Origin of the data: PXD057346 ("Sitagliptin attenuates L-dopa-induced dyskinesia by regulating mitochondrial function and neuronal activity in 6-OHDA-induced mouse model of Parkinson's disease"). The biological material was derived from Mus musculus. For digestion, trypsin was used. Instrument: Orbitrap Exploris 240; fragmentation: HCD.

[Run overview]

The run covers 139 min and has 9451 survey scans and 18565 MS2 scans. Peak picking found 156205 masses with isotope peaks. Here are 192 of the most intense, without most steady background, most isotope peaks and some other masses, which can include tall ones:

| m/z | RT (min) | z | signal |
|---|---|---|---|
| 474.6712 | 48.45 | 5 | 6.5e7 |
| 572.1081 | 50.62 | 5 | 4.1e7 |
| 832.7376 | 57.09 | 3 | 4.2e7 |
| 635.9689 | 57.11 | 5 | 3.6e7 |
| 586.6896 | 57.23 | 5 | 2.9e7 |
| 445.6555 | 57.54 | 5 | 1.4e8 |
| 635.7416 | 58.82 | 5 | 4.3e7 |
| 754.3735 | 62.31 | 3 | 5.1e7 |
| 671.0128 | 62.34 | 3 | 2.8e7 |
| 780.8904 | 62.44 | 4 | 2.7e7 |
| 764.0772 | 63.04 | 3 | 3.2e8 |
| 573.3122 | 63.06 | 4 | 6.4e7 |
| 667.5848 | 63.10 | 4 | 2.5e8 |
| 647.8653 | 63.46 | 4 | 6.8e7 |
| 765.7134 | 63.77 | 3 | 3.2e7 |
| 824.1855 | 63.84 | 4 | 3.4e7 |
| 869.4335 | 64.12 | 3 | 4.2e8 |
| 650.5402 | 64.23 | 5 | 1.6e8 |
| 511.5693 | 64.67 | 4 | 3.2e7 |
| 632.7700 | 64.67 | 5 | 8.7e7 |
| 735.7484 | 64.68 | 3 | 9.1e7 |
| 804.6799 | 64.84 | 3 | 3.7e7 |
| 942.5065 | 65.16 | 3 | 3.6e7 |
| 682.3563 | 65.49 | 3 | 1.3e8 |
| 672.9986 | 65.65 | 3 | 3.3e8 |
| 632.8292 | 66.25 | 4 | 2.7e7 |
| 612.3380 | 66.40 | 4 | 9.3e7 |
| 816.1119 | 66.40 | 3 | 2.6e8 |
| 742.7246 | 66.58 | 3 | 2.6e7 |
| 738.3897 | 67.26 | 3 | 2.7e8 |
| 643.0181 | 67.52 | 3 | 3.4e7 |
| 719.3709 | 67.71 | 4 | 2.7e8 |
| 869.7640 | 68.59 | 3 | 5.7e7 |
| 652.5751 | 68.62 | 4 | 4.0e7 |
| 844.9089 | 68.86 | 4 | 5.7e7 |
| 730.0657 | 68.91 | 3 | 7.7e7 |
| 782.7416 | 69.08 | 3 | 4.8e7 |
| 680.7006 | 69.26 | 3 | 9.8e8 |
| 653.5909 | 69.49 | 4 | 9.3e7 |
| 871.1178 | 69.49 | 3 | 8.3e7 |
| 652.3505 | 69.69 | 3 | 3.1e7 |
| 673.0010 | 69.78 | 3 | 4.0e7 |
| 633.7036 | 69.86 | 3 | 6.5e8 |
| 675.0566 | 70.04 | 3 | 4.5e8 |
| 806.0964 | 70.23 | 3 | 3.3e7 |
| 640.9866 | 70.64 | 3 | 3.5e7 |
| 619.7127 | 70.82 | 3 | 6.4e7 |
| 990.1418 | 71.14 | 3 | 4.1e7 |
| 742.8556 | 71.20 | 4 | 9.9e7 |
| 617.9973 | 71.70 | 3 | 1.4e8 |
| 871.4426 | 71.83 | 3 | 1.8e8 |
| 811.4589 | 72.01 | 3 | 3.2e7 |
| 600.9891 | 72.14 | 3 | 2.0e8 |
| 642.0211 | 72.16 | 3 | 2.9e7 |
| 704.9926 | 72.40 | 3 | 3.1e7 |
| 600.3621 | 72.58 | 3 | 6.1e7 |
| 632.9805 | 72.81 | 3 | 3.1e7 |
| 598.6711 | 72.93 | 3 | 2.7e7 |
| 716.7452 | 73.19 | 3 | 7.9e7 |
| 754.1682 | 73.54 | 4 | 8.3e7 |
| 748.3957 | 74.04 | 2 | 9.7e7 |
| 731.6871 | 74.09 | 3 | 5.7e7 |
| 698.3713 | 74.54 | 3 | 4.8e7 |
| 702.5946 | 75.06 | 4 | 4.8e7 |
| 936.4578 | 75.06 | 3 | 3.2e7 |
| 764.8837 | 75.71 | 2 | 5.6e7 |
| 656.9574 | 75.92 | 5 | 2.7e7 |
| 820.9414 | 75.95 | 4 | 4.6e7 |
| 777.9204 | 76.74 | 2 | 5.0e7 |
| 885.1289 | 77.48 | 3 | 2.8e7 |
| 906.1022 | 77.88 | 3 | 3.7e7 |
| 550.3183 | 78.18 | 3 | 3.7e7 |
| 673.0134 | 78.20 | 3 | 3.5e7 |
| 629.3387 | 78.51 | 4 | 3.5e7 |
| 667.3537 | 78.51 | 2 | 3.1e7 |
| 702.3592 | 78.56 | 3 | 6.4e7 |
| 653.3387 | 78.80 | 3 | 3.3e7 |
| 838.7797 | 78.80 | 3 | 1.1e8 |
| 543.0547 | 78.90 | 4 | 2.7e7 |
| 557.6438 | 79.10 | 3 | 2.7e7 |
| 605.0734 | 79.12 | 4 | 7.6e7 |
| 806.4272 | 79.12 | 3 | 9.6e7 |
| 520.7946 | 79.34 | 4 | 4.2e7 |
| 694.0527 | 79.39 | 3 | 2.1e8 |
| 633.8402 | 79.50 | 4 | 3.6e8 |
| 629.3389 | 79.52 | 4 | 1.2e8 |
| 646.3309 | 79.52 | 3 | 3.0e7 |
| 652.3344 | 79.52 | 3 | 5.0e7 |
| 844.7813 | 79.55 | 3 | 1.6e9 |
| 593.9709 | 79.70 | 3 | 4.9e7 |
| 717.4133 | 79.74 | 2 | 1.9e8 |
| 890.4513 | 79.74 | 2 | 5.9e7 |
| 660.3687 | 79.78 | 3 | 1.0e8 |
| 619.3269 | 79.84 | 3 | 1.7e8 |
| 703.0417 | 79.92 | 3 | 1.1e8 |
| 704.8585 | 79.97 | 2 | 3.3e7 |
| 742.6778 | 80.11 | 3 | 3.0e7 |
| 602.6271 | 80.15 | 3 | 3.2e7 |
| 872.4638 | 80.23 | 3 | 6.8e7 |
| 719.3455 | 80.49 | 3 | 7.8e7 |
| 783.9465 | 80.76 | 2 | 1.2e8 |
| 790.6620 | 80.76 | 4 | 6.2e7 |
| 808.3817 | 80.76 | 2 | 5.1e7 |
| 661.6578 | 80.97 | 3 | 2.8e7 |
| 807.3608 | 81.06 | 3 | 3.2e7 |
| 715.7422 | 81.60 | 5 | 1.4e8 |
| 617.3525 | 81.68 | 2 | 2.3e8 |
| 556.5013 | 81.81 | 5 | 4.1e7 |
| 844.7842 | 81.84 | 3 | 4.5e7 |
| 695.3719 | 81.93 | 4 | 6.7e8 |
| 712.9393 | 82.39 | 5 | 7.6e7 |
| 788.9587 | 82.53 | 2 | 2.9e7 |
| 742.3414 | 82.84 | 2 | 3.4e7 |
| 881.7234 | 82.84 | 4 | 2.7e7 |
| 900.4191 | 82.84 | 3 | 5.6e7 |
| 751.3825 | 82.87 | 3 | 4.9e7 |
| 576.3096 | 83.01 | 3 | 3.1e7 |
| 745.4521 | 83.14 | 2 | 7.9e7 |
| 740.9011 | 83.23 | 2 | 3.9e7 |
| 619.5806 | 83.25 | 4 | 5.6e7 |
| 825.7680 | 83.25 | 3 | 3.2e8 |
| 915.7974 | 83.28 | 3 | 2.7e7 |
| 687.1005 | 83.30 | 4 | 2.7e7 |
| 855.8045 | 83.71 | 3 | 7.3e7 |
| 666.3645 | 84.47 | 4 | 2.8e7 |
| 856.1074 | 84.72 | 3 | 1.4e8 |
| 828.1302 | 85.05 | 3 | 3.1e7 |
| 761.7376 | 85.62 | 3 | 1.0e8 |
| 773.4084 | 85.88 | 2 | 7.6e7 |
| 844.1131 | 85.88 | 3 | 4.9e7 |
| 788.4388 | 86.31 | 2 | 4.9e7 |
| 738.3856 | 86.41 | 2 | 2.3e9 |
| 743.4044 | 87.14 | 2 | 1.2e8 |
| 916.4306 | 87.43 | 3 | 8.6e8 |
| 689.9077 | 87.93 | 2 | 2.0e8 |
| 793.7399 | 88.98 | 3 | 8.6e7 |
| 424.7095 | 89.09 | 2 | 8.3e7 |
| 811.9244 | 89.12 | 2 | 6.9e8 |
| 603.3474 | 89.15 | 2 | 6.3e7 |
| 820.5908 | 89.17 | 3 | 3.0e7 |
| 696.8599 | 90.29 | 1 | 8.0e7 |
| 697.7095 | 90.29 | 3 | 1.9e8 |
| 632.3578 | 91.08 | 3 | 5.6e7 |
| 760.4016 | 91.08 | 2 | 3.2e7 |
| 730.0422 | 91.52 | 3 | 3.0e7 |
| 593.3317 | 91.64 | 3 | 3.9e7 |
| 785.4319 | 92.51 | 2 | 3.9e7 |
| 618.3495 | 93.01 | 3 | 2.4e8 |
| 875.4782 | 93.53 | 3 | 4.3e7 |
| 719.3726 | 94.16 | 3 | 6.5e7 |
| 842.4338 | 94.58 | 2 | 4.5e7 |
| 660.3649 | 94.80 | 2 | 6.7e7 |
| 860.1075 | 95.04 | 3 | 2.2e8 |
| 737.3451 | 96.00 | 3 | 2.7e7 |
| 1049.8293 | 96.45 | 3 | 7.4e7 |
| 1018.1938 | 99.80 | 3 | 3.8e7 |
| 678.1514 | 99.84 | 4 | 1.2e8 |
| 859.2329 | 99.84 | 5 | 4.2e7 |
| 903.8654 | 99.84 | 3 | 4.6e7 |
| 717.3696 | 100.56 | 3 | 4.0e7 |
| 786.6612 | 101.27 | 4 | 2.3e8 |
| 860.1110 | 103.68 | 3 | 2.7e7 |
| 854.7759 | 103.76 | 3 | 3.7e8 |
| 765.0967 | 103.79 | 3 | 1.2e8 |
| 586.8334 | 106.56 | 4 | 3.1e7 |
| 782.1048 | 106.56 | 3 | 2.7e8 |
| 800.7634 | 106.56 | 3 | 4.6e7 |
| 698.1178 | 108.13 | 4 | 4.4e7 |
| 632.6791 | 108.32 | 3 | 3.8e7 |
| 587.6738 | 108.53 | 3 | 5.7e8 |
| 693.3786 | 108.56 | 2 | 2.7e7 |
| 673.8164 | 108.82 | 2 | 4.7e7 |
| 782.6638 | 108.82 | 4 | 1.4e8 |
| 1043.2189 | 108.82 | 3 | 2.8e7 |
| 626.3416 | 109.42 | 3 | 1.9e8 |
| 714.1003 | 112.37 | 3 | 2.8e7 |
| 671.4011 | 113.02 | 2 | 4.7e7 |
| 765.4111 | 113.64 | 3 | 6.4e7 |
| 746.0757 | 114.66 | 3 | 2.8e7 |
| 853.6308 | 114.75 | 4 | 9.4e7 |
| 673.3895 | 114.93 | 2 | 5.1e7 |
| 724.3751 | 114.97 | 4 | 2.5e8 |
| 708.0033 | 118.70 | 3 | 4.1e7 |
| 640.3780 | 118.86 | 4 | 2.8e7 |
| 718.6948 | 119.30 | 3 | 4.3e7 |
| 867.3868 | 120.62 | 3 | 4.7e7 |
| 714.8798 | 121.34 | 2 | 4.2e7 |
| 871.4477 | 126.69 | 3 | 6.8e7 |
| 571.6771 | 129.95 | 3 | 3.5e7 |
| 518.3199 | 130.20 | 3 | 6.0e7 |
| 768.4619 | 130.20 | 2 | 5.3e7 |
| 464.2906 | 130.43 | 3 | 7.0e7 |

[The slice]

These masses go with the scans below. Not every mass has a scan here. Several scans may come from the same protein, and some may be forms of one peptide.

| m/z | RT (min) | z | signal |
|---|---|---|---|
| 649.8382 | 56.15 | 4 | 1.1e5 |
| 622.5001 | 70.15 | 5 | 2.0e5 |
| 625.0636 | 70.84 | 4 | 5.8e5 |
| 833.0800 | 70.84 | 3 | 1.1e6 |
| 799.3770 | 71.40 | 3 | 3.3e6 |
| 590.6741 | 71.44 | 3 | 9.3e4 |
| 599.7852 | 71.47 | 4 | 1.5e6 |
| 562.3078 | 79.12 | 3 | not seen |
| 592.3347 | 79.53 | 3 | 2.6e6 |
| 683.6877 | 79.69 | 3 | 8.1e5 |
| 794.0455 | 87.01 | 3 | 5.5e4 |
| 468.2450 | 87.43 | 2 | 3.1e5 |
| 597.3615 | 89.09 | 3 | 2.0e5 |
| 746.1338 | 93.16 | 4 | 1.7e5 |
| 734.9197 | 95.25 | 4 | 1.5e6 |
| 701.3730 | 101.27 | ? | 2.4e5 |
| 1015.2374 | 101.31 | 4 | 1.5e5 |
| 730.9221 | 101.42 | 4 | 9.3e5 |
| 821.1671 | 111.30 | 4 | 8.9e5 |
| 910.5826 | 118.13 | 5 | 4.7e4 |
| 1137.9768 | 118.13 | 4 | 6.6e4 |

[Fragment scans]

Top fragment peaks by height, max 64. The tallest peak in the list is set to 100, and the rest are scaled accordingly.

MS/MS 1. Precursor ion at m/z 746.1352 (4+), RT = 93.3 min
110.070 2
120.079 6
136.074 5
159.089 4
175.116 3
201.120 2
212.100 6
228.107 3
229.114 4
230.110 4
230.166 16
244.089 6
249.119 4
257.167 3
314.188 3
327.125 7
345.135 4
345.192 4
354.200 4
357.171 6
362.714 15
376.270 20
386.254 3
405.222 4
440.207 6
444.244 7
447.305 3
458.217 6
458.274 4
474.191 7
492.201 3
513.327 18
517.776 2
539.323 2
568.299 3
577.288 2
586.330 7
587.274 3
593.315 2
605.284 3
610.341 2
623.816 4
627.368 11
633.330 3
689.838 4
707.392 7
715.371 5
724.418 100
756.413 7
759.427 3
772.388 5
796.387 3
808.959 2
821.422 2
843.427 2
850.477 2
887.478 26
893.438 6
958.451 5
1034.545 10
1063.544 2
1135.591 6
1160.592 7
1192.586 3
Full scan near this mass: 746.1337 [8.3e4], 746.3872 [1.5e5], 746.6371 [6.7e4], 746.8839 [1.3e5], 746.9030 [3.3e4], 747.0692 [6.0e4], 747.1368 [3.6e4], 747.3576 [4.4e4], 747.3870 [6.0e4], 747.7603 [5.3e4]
Fragment ions: y(1) 175.12, y(3) 405.22, y(5) 633.33, y(6) 796.39, y(7) 893.44, y(9) 1063.54, y(10) 1160.59, y(11)^2 759.43, y(12)^2 808.96, b(1) 345.19, b(2) 458.27, b(3) 586.33, b(4) 715.37, b(5) 772.39, b(6) 843.43, b(7) 958.45, Y immonium 136.07, tag ion 230.17
Suggested sequence: [TMT6plex]-DIQEGADM[Oxidation]LM[Oxidation]VK[TMT6plex]PGLPYLDMVR
Conf.: 0.99

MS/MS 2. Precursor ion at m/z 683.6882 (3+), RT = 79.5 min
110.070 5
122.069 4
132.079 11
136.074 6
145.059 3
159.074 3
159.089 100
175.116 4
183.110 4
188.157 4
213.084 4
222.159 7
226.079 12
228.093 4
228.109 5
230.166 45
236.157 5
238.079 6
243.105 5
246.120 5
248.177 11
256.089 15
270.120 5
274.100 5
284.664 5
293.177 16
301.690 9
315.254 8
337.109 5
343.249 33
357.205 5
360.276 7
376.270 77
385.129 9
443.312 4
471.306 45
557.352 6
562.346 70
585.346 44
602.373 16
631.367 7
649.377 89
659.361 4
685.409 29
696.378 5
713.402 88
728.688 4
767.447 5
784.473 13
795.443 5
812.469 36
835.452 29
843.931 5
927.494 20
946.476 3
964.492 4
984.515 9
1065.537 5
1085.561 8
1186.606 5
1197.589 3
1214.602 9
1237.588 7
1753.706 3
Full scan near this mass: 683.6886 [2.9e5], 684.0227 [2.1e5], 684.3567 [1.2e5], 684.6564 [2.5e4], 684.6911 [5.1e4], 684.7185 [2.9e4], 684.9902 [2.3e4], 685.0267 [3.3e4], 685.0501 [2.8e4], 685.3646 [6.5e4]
Fragment ions: y(1) 376.27, y(2) 562.35, y(3) 649.38, y(4) 835.45, y(5) 964.49, y(6) 1065.54, y(8) 1237.59, b(1) 343.25, b(2) 471.31, b(3) 585.35, b(4) 713.40, b(5) 812.47, b(6) 927.49, b(7) 984.52, b(8) 1085.56, b(9) 1214.60, y(3)-18 631.37, y(5)-18 946.48, b(4)-17 696.38, b(5)-17 795.44, a(1) 315.25, a(2) 443.31, a(3) 557.35, a(4) 685.41, a(5) 784.47, a(9) 1186.61, int. GT 159.07, int. QN 243.11, int. N[Deamidated]GT-18 256.09, int. N[Deamidated]GT 274.10, W immonium 159.09, tag ion 230.17
Suggested sequence: [TMT6plex]-LQNQVN[Deamidated]GTEWSWK[TMT6plex]
Conf.: 0.99

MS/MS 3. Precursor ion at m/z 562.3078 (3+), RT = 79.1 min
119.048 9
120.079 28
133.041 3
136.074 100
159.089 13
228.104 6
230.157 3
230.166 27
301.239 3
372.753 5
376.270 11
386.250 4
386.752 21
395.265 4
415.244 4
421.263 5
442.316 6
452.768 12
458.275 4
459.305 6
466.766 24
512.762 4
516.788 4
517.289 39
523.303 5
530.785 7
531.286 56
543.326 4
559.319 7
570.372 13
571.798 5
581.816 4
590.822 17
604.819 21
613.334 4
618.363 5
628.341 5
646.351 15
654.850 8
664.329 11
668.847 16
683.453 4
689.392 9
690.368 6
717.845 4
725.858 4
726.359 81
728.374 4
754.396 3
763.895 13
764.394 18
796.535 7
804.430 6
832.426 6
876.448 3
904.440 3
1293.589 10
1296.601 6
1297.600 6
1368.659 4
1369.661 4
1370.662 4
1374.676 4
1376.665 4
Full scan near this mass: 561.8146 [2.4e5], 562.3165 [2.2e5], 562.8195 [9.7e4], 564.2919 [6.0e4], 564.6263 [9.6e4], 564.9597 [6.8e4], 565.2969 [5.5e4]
Fragment ions: no ion series assigned
Suggested sequence: unidentified

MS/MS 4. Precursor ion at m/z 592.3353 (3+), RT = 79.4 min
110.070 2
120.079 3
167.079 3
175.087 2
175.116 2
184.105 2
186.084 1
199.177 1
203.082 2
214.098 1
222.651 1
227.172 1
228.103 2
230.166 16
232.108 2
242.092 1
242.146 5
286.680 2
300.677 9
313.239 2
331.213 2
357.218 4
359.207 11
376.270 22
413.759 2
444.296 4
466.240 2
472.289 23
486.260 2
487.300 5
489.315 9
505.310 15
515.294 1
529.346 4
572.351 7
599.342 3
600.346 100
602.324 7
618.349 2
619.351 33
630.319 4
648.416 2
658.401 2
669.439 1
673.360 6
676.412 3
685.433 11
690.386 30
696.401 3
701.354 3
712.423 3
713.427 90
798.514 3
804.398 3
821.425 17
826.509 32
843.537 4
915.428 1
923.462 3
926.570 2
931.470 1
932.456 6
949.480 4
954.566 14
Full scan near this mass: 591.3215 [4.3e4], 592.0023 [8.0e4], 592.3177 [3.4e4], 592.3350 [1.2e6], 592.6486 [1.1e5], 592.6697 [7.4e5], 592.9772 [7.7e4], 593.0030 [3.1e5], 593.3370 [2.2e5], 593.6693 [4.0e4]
Fragment ions: y(1) 376.27, y(2) 505.31, y(3) 619.35, y(4) 690.39, y(5) 821.43, y(6) 949.48, b(1) 359.21, b(2) 472.29, b(3) 600.35, b(4) 713.43, b(5) 826.51, b(6) 954.57, y(2)-18 487.30, y(3)-17 602.32, y(4)-17 673.36, y(5)-17 804.40, y(6)-18 931.47, y(6)-17 932.46, y(6)-18^2 466.24, b(4)-17 696.40, a(1) 331.21, a(2) 444.30, a(3) 572.35, a(4) 685.43, a(5) 798.51, a(6) 926.57, int. MA-28 175.09, int. AN 186.08, int. LL-28 199.18, int. MA 203.08, int. LL 227.17, int. IQ 242.15, tag ion 230.17
Suggested sequence: [TMT6plex]-EIQLLQMANEK[TMT6plex]
Conf.: 0.99

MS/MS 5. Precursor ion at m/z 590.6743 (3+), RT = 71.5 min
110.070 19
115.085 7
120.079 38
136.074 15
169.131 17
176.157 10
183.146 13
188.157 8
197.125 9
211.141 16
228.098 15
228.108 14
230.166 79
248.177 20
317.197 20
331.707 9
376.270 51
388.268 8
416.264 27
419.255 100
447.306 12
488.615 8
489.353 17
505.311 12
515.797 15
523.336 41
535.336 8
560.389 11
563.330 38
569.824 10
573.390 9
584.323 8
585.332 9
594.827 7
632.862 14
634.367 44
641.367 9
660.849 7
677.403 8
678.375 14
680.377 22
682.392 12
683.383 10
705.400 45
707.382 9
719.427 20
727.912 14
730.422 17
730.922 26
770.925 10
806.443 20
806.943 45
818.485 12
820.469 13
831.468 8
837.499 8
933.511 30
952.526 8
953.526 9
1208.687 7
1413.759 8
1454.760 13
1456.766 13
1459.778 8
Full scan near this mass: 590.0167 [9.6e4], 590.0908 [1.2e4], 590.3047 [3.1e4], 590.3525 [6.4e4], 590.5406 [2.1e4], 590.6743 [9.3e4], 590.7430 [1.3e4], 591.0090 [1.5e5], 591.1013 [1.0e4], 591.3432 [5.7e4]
Fragment ions: y(1) 376.27, y(2) 523.34, y(5) 837.50, y(5)^2 419.26, y(6) 952.53, b(1) 317.20, b(2) 416.26, b(3) 563.33, b(4) 634.37, b(5) 705.40, b(6) 818.49, b(7) 933.51, y(3)-17^2 331.71, y(4)-17 719.43, y(5)-17 820.47, a(2) 388.27, a(3) 535.34, F immonium 120.08, tag ion 230.17, y(6) iso1 953.53
Suggested sequence: [TMT6plex]-SVFAALDTGRFK[TMT6plex]
Conf.: 0.99

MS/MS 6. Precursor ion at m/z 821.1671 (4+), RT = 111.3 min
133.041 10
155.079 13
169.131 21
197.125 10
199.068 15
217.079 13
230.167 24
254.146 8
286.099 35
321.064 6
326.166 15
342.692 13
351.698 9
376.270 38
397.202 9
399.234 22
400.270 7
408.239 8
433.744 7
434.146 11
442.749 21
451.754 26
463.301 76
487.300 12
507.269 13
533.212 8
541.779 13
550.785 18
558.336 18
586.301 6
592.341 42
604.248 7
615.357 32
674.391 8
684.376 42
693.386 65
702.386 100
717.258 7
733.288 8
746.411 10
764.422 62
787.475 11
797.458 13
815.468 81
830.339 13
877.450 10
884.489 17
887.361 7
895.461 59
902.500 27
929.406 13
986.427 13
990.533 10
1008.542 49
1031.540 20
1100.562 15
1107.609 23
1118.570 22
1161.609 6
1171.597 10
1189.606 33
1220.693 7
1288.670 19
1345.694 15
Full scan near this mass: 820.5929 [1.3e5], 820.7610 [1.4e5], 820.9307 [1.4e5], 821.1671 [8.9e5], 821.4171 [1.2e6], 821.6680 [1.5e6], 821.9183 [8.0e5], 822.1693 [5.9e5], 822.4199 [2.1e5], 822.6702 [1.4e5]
Fragment ions: y(1) 376.27, y(2) 463.30, y(3) 592.34, y(4) 693.39, y(5) 764.42, y(6) 895.46, y(7) 1008.54, y(8) 1107.61, y(9) 1220.69, b(2) 400.27, b(3) 487.30, b(4) 558.34, b(5) 615.36, b(6) 702.39, b(7) 815.47, b(8) 902.50, b(9) 1031.54, b(10) 1118.57, b(11) 1189.61, b(12) 1288.67, b(13) 1345.69, y(5)-18 746.41, y(6)-18 877.45, y(7)-18 990.53, b(6)-18 684.38, b(7)-18 797.46, b(8)-18 884.49, b(10)-18 1100.56, b(11)-18 1171.60, a(6) 674.39, a(7) 787.48, a(11) 1161.61, int. GP 155.08, int. PV-28 169.13, int. PV 197.13, int. SE-18 199.07, int. SE 217.08, int. VGP 254.15, int. C[Carbamidomethyl]C[Carbamidomethyl] 321.06, int. PVE 326.17, int. PVEA 397.20, int. C[Carbamidomethyl]C[Carbamidomethyl]L 434.15, int. C[Carbamidomethyl]C[Carbamidomethyl]LV 533.21, int. PVEAC[Carbamidomethyl]C[Carbamidomethyl] 717.26, C(cam) immonium 133.04, tag ion 230.17
Suggested sequence: [TMT6plex]-GLSAGSLSESAVGPVEAC[Carbamidomethyl]C[Carbamidomethyl]LVIMATESK[TMT6plex]
Conf.: 0.99

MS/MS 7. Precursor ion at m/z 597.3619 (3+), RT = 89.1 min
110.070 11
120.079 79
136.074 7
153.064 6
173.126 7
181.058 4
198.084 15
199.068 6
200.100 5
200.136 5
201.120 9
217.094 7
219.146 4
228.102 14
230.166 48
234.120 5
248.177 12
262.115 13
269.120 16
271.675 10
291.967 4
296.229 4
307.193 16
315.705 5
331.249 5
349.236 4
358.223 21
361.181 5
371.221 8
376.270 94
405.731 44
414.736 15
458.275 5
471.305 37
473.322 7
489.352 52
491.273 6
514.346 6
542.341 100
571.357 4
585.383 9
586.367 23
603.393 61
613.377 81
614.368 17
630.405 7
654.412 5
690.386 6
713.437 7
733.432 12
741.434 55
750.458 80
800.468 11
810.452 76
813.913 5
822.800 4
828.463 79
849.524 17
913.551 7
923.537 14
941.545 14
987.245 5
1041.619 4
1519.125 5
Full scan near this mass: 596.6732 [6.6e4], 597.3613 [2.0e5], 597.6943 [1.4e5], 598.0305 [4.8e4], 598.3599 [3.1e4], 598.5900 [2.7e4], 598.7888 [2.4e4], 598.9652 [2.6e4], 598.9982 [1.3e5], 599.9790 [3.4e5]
Fragment ions: y(1) 376.27, y(2) 489.35, y(3) 603.39, y(4) 750.46, y(5) 849.52, b(1) 358.22, b(2) 471.31, b(3) 542.34, b(4) 613.38, b(5) 741.43, b(6) 828.46, b(7) 941.55, y(3)-18 585.38, y(3)-17 586.37, y(4)-17 733.43, b(6)-18 810.45, b(7)-18 923.54, a(3) 514.35, a(5) 713.44, a(6) 800.47, a(7) 913.55, int. SL-28 173.13, int. AQ 200.10, int. SL 201.12, int. FN-28 234.12, int. FN 262.12, int. VFN 361.18, F immonium 120.08, tag ion 230.17
Suggested sequence: [TMT6plex]-QLAAQSLVFNLK[TMT6plex]
Conf.: 0.99

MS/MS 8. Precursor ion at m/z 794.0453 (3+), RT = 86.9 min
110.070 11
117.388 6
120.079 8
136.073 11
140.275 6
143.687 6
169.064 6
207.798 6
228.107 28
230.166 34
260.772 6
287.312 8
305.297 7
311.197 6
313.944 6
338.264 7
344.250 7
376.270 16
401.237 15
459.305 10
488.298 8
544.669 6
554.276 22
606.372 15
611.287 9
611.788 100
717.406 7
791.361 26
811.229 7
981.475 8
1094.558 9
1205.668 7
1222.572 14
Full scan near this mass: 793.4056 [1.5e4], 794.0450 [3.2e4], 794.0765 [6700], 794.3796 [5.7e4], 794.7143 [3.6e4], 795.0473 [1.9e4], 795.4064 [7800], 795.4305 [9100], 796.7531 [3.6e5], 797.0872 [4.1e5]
Fragment ions: y(1) 376.27, b(7)^2 554.28, b(8) 1222.57, b(8)^2 611.79, b(11)^2 791.36, y(2)-64 459.31, y(3)-64 606.37, y(6)-64 981.48, y(7)-64 1094.56, F immonium 120.08, Y immonium 136.07, tag ion 230.17
Suggested sequence: [TMT6plex]-DRSQLYDDLMDEFM[Oxidation]K[TMT6plex]
Conf.: 0.85

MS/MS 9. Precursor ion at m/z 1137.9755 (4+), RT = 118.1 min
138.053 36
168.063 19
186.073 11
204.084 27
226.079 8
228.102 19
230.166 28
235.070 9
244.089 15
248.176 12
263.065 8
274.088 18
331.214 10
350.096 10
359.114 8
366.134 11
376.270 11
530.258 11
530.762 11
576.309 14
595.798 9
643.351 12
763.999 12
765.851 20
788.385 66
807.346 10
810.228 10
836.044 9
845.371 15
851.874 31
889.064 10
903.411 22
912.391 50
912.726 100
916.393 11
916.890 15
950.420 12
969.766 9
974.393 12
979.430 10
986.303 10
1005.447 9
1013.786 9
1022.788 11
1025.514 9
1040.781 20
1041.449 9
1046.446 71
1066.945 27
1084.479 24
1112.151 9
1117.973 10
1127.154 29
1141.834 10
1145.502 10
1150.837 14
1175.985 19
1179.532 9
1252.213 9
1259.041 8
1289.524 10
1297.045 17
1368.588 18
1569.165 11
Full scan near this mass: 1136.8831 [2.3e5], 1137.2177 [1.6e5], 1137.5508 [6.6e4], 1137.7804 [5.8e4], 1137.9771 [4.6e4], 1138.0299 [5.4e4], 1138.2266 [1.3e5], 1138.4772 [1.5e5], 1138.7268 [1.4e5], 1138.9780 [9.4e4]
Fragment ions: y(9) 986.30, b(1) 331.21, b(4) 576.31, b(6) 788.39, b(7) 903.41, b(8)^2 530.26, b(13)^2 765.85, b(15)^2 851.87, b(16)^2 916.39, b(18)^2 1066.95, b(20)^3 807.35, b(23)^3 912.39, b(27)^2 1569.17, b(27)^3 1046.45, b(29)^3 1127.15, b(30)^3 1150.84, int. SM[Oxidation]D 350.10, int. DQD 359.11, tag ion 230.17, b(8)^2 iso1 530.76, b(23)^3 iso1 912.73, b(16)^2 iso1 916.89
Suggested sequence: [TMT6plex]-TTGSPDDRSAPSEGDEWDRMISDISSDIEALGC[Carbamidomethyl]SM[Oxidation]DQDSA
Conf.: 0.85

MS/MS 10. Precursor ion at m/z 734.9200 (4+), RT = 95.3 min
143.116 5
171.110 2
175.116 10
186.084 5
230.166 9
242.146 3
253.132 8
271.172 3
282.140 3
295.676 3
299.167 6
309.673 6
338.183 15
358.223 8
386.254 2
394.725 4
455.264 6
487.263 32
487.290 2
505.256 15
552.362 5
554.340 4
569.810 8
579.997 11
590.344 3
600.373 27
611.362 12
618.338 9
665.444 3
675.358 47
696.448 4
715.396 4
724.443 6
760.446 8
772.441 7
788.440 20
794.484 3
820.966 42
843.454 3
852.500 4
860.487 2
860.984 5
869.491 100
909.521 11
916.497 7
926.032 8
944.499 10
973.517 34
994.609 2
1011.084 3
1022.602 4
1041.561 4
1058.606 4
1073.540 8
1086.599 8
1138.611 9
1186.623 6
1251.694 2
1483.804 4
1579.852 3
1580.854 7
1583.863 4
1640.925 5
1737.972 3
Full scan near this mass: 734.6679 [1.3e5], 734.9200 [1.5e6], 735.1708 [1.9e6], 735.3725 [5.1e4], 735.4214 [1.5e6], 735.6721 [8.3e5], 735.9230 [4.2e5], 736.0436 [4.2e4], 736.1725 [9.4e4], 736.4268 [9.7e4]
Fragment ions: y(1) 175.12, y(4) 487.29, y(5) 600.37, y(6) 715.40, y(7) 843.45, y(8) 944.50, y(9) 1073.54, y(10) 1186.62, y(11)^2 772.44, y(12) 1640.93, y(12)^2 820.97, y(13) 1737.97, y(13)^2 869.49, y(13)^3 580.00, y(14)^2 926.03, y(16)^2 1011.08, y(21)^3 860.49, b(1) 358.22, b(2) 505.26, b(3) 618.34, b(4) 675.36, b(5) 788.44, b(6) 916.50, b(7) 973.52, b(8) 1086.60, y(2)-17 271.17, y(13)-17^2 860.98, b(3)-64 554.34, b(4)-64 611.36, b(5)-64 724.44, b(6)-64 852.50, b(7)-64 909.52, b(8)-64 1022.60, a(3) 590.34, a(5) 760.45, a(8) 1058.61, int. LG-28 143.12, int. LG 171.11, int. QG 186.08, int. LQ 242.15, int. GLQ 299.17, int. PPK[TMT6plex] 552.36, int. LPPK[TMT6plex] 665.44, int. PPK[TMT6plex]IE 794.48, tag ion 230.17
Suggested sequence: [TMT6plex]-QM[Oxidation]LGLQGLLPPK[TMT6plex]IETQDIQALR
Conf.: 0.99

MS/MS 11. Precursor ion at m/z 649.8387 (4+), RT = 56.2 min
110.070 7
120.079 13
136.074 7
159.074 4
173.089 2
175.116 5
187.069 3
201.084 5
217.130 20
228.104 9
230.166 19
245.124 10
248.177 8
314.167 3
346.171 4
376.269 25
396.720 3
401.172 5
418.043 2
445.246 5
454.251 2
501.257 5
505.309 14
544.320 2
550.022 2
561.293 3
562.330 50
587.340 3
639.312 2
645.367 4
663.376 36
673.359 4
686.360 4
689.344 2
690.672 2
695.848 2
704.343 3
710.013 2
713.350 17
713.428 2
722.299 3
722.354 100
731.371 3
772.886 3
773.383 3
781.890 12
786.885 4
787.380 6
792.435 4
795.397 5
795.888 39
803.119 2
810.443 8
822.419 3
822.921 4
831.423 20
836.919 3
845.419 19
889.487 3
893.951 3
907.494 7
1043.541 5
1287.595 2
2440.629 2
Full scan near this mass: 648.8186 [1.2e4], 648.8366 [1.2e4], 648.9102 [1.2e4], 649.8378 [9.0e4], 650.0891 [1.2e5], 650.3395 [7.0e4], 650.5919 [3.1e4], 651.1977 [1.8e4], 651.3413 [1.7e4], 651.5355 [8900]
Fragment ions: y(1) 376.27, y(2) 505.31, y(3) 562.33, y(4) 663.38, y(5) 810.44, y(6) 907.49, y(6)^2 454.25, b(2) 201.08, b(3) 314.17, b(7) 1043.54, b(10)^2 722.35, b(11)^2 795.89, b(12)^2 845.42, b(13)^2 893.95, y(3)-18 544.32, y(4)-18 645.37, y(5)-18 792.44, y(5)-18^2 396.72, y(6)-18 889.49, y(6)-18^2 445.25, b(10)-18^2 713.35, b(11)-18^2 786.89, b(11)-17^2 787.38, a(2) 173.09, int. TG 159.07, int. GE 187.07, int. PF-28 217.13, int. PF 245.12, int. PFT 346.17, int. DRE 401.17, F immonium 120.08, tag ion 230.17
Suggested sequence: EALEQK[TMT6plex]DREDFVPFTGEK[TMT6plex]
Conf.: 0.99

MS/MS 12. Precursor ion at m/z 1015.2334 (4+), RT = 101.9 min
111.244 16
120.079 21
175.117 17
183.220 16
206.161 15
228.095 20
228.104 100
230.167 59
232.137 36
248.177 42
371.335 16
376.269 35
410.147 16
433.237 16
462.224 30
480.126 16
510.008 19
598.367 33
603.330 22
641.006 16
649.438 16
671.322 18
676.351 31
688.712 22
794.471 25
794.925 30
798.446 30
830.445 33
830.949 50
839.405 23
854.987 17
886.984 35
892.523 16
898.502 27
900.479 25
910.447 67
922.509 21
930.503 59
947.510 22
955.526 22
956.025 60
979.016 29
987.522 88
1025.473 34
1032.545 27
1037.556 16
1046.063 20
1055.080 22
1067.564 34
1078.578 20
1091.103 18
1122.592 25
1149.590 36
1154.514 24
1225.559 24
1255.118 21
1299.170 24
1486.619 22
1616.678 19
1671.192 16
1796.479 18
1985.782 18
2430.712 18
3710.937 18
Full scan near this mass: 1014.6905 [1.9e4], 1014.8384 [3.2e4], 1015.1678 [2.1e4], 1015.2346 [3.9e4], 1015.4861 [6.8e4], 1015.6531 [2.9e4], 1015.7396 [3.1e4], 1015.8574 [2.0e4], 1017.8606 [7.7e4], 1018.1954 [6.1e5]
Fragment ions: y(1) 175.12, y(2) 232.14, y(4) 462.22, y(6) 676.35, y(7) 839.41, y(8) 910.45, y(9) 1025.47, y(10) 1154.51, y(11) 1225.56, y(13) 1486.62, b(12)^2 794.93, b(13)^2 830.45, b(14)^2 886.98, b(15)^2 930.50, b(16)^2 987.52, b(16)-17^2 979.02, F immonium 120.08, tag ion 230.17, b(13)^2 iso1 830.95
Suggested sequence: [TMT6plex]-AM[Oxidation]ASINERPIIFALSNPTAQ[Deamidated]AEC[Carbamidomethyl]TAEDAYTLTEGR
Conf.: 0.35
Also possible: [TMT6plex]-AM[Oxidation]ASINERPIIFALSNPTAQAEC[Carbamidomethyl]TAEDAYTLTEGR via the M+1 peak (0.30); [TMT6plex]-AM[Oxidation]ASINERPIIFALSN[Deamidated]PTAQAEC[Carbamidomethyl]TAEDAYTLTEGR (0.20)
The 1 Da shift has two readings: isotope or deamidation.

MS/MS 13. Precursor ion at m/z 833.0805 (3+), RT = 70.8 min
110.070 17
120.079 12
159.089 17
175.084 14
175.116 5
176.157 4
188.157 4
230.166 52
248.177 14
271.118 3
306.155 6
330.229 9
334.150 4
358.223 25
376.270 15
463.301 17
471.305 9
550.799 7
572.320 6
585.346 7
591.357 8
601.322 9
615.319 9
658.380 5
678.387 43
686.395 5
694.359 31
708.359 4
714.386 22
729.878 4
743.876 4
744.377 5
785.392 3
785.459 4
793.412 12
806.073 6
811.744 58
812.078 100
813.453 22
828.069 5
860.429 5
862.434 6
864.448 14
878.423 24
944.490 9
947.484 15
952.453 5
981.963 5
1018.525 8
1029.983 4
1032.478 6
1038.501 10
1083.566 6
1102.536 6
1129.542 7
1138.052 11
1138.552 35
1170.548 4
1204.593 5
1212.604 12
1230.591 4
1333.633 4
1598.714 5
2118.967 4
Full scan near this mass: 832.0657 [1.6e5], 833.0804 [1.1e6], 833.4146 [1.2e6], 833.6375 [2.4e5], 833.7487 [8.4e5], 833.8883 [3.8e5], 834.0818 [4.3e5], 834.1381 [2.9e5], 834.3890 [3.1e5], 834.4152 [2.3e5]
Fragment ions: y(1) 376.27, y(2) 463.30, y(3) 591.36, y(4) 678.39, y(5) 793.41, y(6) 864.45, b(1) 358.22, b(2) 471.31, b(3) 585.35, b(4) 714.39, b(5) 813.45, b(6) 944.49, b(7)^2 550.80, b(8)^2 615.32, b(9)^2 708.36, b(10)^2 743.88, y(7)-64 947.48, y(8)-64 1018.53, y(9)-64 1204.59, y(10)-64 1333.63, b(7)-17 1083.57, b(8)-17 1212.60, a(1) 330.23, a(4) 686.40, a(5) 785.46, precursor-64^3 811.74, W immonium 159.09, tag ion 230.17, b(10)^2 iso1 744.38, precursor-64^3 iso1 812.08
Suggested sequence: [TMT6plex]-QINEVMREWAM[Oxidation]ADSQSK[TMT6plex]
Conf.: 0.99

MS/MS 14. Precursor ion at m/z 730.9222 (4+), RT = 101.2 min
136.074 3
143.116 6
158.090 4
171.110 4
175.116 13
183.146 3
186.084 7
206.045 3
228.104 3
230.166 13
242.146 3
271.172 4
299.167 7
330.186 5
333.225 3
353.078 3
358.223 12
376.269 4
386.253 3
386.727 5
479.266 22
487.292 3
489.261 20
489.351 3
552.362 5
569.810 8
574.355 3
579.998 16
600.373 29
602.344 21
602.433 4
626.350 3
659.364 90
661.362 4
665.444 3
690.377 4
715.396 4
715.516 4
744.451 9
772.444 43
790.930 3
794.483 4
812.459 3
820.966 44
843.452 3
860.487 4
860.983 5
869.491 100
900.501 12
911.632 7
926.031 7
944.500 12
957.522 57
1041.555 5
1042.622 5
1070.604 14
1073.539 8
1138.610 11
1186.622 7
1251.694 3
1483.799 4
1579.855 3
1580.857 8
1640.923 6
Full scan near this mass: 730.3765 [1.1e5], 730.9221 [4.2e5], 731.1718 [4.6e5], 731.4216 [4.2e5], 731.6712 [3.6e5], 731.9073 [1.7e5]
Compared with scan 10, this peptide measures about 15.99 Da lighter. Shared peaks include scan 10's y(8), y(9), y(10), y(12), y(12)^2, y(13)^2, y(13)^3 and y(14)^2. Shifted by that mass: that scan's b(2) to 489.26, b(3) to 602.34, b(4) to 659.36, b(5) to 772.44, b(6) to 900.50.
Fragment ions: y(1) 175.12, y(4) 487.29, y(5) 600.37, y(6) 715.40, y(7) 843.45, y(8) 944.50, y(9) 1073.54, y(10) 1186.62, y(12) 1640.92, y(12)^2 820.97, y(13)^2 869.49, y(13)^3 580.00, y(14)^2 926.03, b(1) 358.22, b(2) 489.26, b(3) 602.34, b(4) 659.36, b(5) 772.44, b(6) 900.50, b(7) 957.52, b(8) 1070.60, y(1)-17 158.09, y(2)-17 271.17, y(12)-17^2 812.46, y(13)-18^2 860.49, y(13)-17^2 860.98, a(5) 744.45, int. LG-28 143.12, int. LG 171.11, int. QG 186.08, int. LQ 242.15, int. GLQ 299.17, int. PPK[TMT6plex] 552.36, int. LPPK[TMT6plex] 665.44, int. PPK[TMT6plex]IE 794.48, tag ion 230.17
Suggested sequence: [TMT6plex]-QMLGLQGLLPPK[TMT6plex]IETQDIQALR
Conf.: 0.99

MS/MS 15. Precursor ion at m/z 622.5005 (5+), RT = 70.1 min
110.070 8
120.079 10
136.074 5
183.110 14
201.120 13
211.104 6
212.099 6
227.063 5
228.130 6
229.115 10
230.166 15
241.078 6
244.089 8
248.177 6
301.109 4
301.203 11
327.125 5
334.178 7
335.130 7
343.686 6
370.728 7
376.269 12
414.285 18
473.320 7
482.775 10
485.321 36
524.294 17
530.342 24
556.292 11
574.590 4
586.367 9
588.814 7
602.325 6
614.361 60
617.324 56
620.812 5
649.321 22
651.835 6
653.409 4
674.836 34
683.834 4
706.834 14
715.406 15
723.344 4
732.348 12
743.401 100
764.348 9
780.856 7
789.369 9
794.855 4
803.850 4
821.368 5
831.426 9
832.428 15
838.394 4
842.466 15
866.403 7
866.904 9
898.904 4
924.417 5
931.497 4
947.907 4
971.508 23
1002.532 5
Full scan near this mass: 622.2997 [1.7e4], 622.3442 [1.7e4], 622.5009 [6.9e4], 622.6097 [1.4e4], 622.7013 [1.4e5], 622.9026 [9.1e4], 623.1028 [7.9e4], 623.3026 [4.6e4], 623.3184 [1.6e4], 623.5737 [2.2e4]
Fragment ions: y(1) 376.27, y(3) 530.34, y(6)^2 482.78, y(7)^2 556.29, y(8)^2 620.81, y(9)^2 649.32, y(10)^2 706.83, y(11)^2 764.35, y(12)^2 821.37, b(1) 301.20, b(2) 414.29, b(3) 485.32, b(4) 614.36, b(5) 743.40, b(6) 842.47, b(7) 971.51, y(7)-64^2 524.29, y(8)-64^2 588.81, y(9)-64^2 617.32, y(10)-64^2 674.84, y(11)-64^2 732.35, y(12)-64^2 789.37, a(4) 586.37, a(5) 715.41, int. EV-28 201.12, int. EV-18 211.10, int. PN 212.10, int. VQ 228.13, int. EV 229.12, int. QD 244.09, int. QDG 301.11, int. PND 327.13, F immonium 120.08, tag ion 230.17
Suggested sequence: [TMT6plex]-ALAEEVEVQDGPNDDGEM[Oxidation]FMRPGK[TMT6plex]
Conf.: 0.80
Also possible: [TMT6plex]-ALAEEVEVQDGPNDDGEMFM[Oxidation]RPGK[TMT6plex] (0.20)
Same sequence; the site is what is uncertain.

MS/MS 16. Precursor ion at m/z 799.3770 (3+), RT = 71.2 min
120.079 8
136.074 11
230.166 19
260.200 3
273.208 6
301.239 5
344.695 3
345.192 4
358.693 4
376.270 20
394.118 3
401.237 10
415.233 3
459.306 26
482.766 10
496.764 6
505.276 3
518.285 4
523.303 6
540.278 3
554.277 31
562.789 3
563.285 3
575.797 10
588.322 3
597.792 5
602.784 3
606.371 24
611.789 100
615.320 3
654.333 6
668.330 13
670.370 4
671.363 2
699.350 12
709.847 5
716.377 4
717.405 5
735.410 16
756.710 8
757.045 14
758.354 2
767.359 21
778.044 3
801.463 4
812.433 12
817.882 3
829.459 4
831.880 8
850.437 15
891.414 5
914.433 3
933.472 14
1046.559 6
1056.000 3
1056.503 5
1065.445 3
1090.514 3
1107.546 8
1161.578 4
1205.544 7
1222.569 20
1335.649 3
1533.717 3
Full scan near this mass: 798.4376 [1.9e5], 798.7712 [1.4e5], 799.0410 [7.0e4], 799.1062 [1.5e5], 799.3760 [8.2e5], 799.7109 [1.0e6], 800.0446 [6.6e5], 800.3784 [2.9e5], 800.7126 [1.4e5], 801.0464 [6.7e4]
Relative to scan 8, this peptide measures about 16.00 Da heavier. Recurring here: scan 8's b(7)^2, b(8), b(8)^2 and y(1).
Fragment ions: y(1) 376.27, y(2) 523.30, y(3) 670.37, y(5) 914.43, b(1) 345.19, b(3) 588.32, b(4) 716.38, b(4)^2 358.69, b(5) 829.46, b(5)^2 415.23, b(6)^2 496.76, b(7) 1107.55, b(7)^2 554.28, b(8) 1222.57, b(8)^2 611.79, b(9) 1335.65, b(9)^2 668.33, y(2)-64 459.31, y(3)-64 606.37, y(4)-64 735.41, y(5)-64 850.44, b(4)-17 699.35, b(5)-17 812.43, b(7)-17 1090.51, b(8)-17 1205.54, b(8)-18^2 602.78, b(11)-64 1533.72, a(5) 801.46, precursor-64^3 778.04, int. YDD 394.12, F immonium 120.08, Y immonium 136.07, tag ion 230.17
Suggested sequence: [TMT6plex]-DRSQLYDDLM[Oxidation]DEFM[Oxidation]K[TMT6plex]
Conf.: 0.99

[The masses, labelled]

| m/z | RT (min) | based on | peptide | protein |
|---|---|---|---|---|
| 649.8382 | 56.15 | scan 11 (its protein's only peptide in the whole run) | EALEQK[TMT6plex]DREDFVPFTGEK[TMT6plex] | Tmod2 (rests on one peptide) |
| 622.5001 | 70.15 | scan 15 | [TMT6plex]-ALAEEVEVQDGPNDDGEM[Oxidation]FMRPGK[TMT6plex] (site uncertain) | Cyc1 |
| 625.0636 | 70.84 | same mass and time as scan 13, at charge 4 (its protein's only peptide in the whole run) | [TMT6plex]-QINEVMREWAM[Oxidation]ADSQSK[TMT6plex] | Aplp1 (rests on one peptide) |
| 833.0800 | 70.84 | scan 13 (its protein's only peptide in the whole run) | [TMT6plex]-QINEVMREWAM[Oxidation]ADSQSK[TMT6plex] | Aplp1 (rests on one peptide) |
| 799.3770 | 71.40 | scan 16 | [TMT6plex]-DRSQLYDDLM[Oxidation]DEFM[Oxidation]K[TMT6plex] | Me2 |
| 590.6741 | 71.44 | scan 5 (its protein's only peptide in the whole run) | [TMT6plex]-SVFAALDTGRFK[TMT6plex] | Kcnk10 (rests on one peptide) |
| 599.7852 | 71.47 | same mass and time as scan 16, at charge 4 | [TMT6plex]-DRSQLYDDLM[Oxidation]DEFM[Oxidation]K[TMT6plex] | Me2 |
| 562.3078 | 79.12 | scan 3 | unlabelled | - |
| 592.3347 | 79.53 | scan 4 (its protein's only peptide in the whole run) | [TMT6plex]-EIQLLQMANEK[TMT6plex] | Tbc1d24 (rests on one peptide) |
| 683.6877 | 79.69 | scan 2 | [TMT6plex]-LQNQVN[Deamidated]GTEWSWK[TMT6plex] | Xpo1 |
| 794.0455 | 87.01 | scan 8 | [TMT6plex]-DRSQLYDDLMDEFM[Oxidation]K[TMT6plex] | Me2 |
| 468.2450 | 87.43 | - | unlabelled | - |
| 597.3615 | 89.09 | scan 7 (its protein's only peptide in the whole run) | [TMT6plex]-QLAAQSLVFNLK[TMT6plex] | Ube2j2 (rests on one peptide) |
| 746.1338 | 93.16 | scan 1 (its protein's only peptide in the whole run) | [TMT6plex]-DIQEGADM[Oxidation]LM[Oxidation]VK[TMT6plex]PGLPYLDMVR | Alad (rests on one peptide) |
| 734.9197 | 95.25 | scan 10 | [TMT6plex]-QM[Oxidation]LGLQGLLPPK[TMT6plex]IETQDIQALR | Me2 |
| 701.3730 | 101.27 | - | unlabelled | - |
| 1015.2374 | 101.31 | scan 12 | [TMT6plex]-AM[Oxidation]ASINERPIIFALSNPTAQ[Deamidated]AEC[Carbamidomethyl]TAEDAYTLTEGR (uncertain) | Me2 |
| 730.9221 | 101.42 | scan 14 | [TMT6plex]-QMLGLQGLLPPK[TMT6plex]IETQDIQALR | Me2 |
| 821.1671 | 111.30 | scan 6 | [TMT6plex]-GLSAGSLSESAVGPVEAC[Carbamidomethyl]C[Carbamidomethyl]LVIMATESK[TMT6plex] | Ccm2 |
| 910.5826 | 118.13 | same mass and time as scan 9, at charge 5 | [TMT6plex]-TTGSPDDRSAPSEGDEWDRMISDISSDIEALGC[Carbamidomethyl]SM[Oxidation]DQDSA | Ccm2 |
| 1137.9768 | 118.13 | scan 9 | [TMT6plex]-TTGSPDDRSAPSEGDEWDRMISDISSDIEALGC[Carbamidomethyl]SM[Oxidation]DQDSA | Ccm2 |

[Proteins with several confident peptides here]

- Scans 6 and 9: 2 peptides of Cerebral cavernous malformations protein 2 homolog (Ccm2, Q8K2Y9). These scans cover residues 176-203 and 414-453 of its 453 residues.
- Scans 8, 10, 12, 14 and 16: 3 peptides of NAD-dependent malic enzyme, mitochondrial (Me2, Q99KE1). These scans cover residues 46-67, 226-240 and 406-440 of its 589 residues.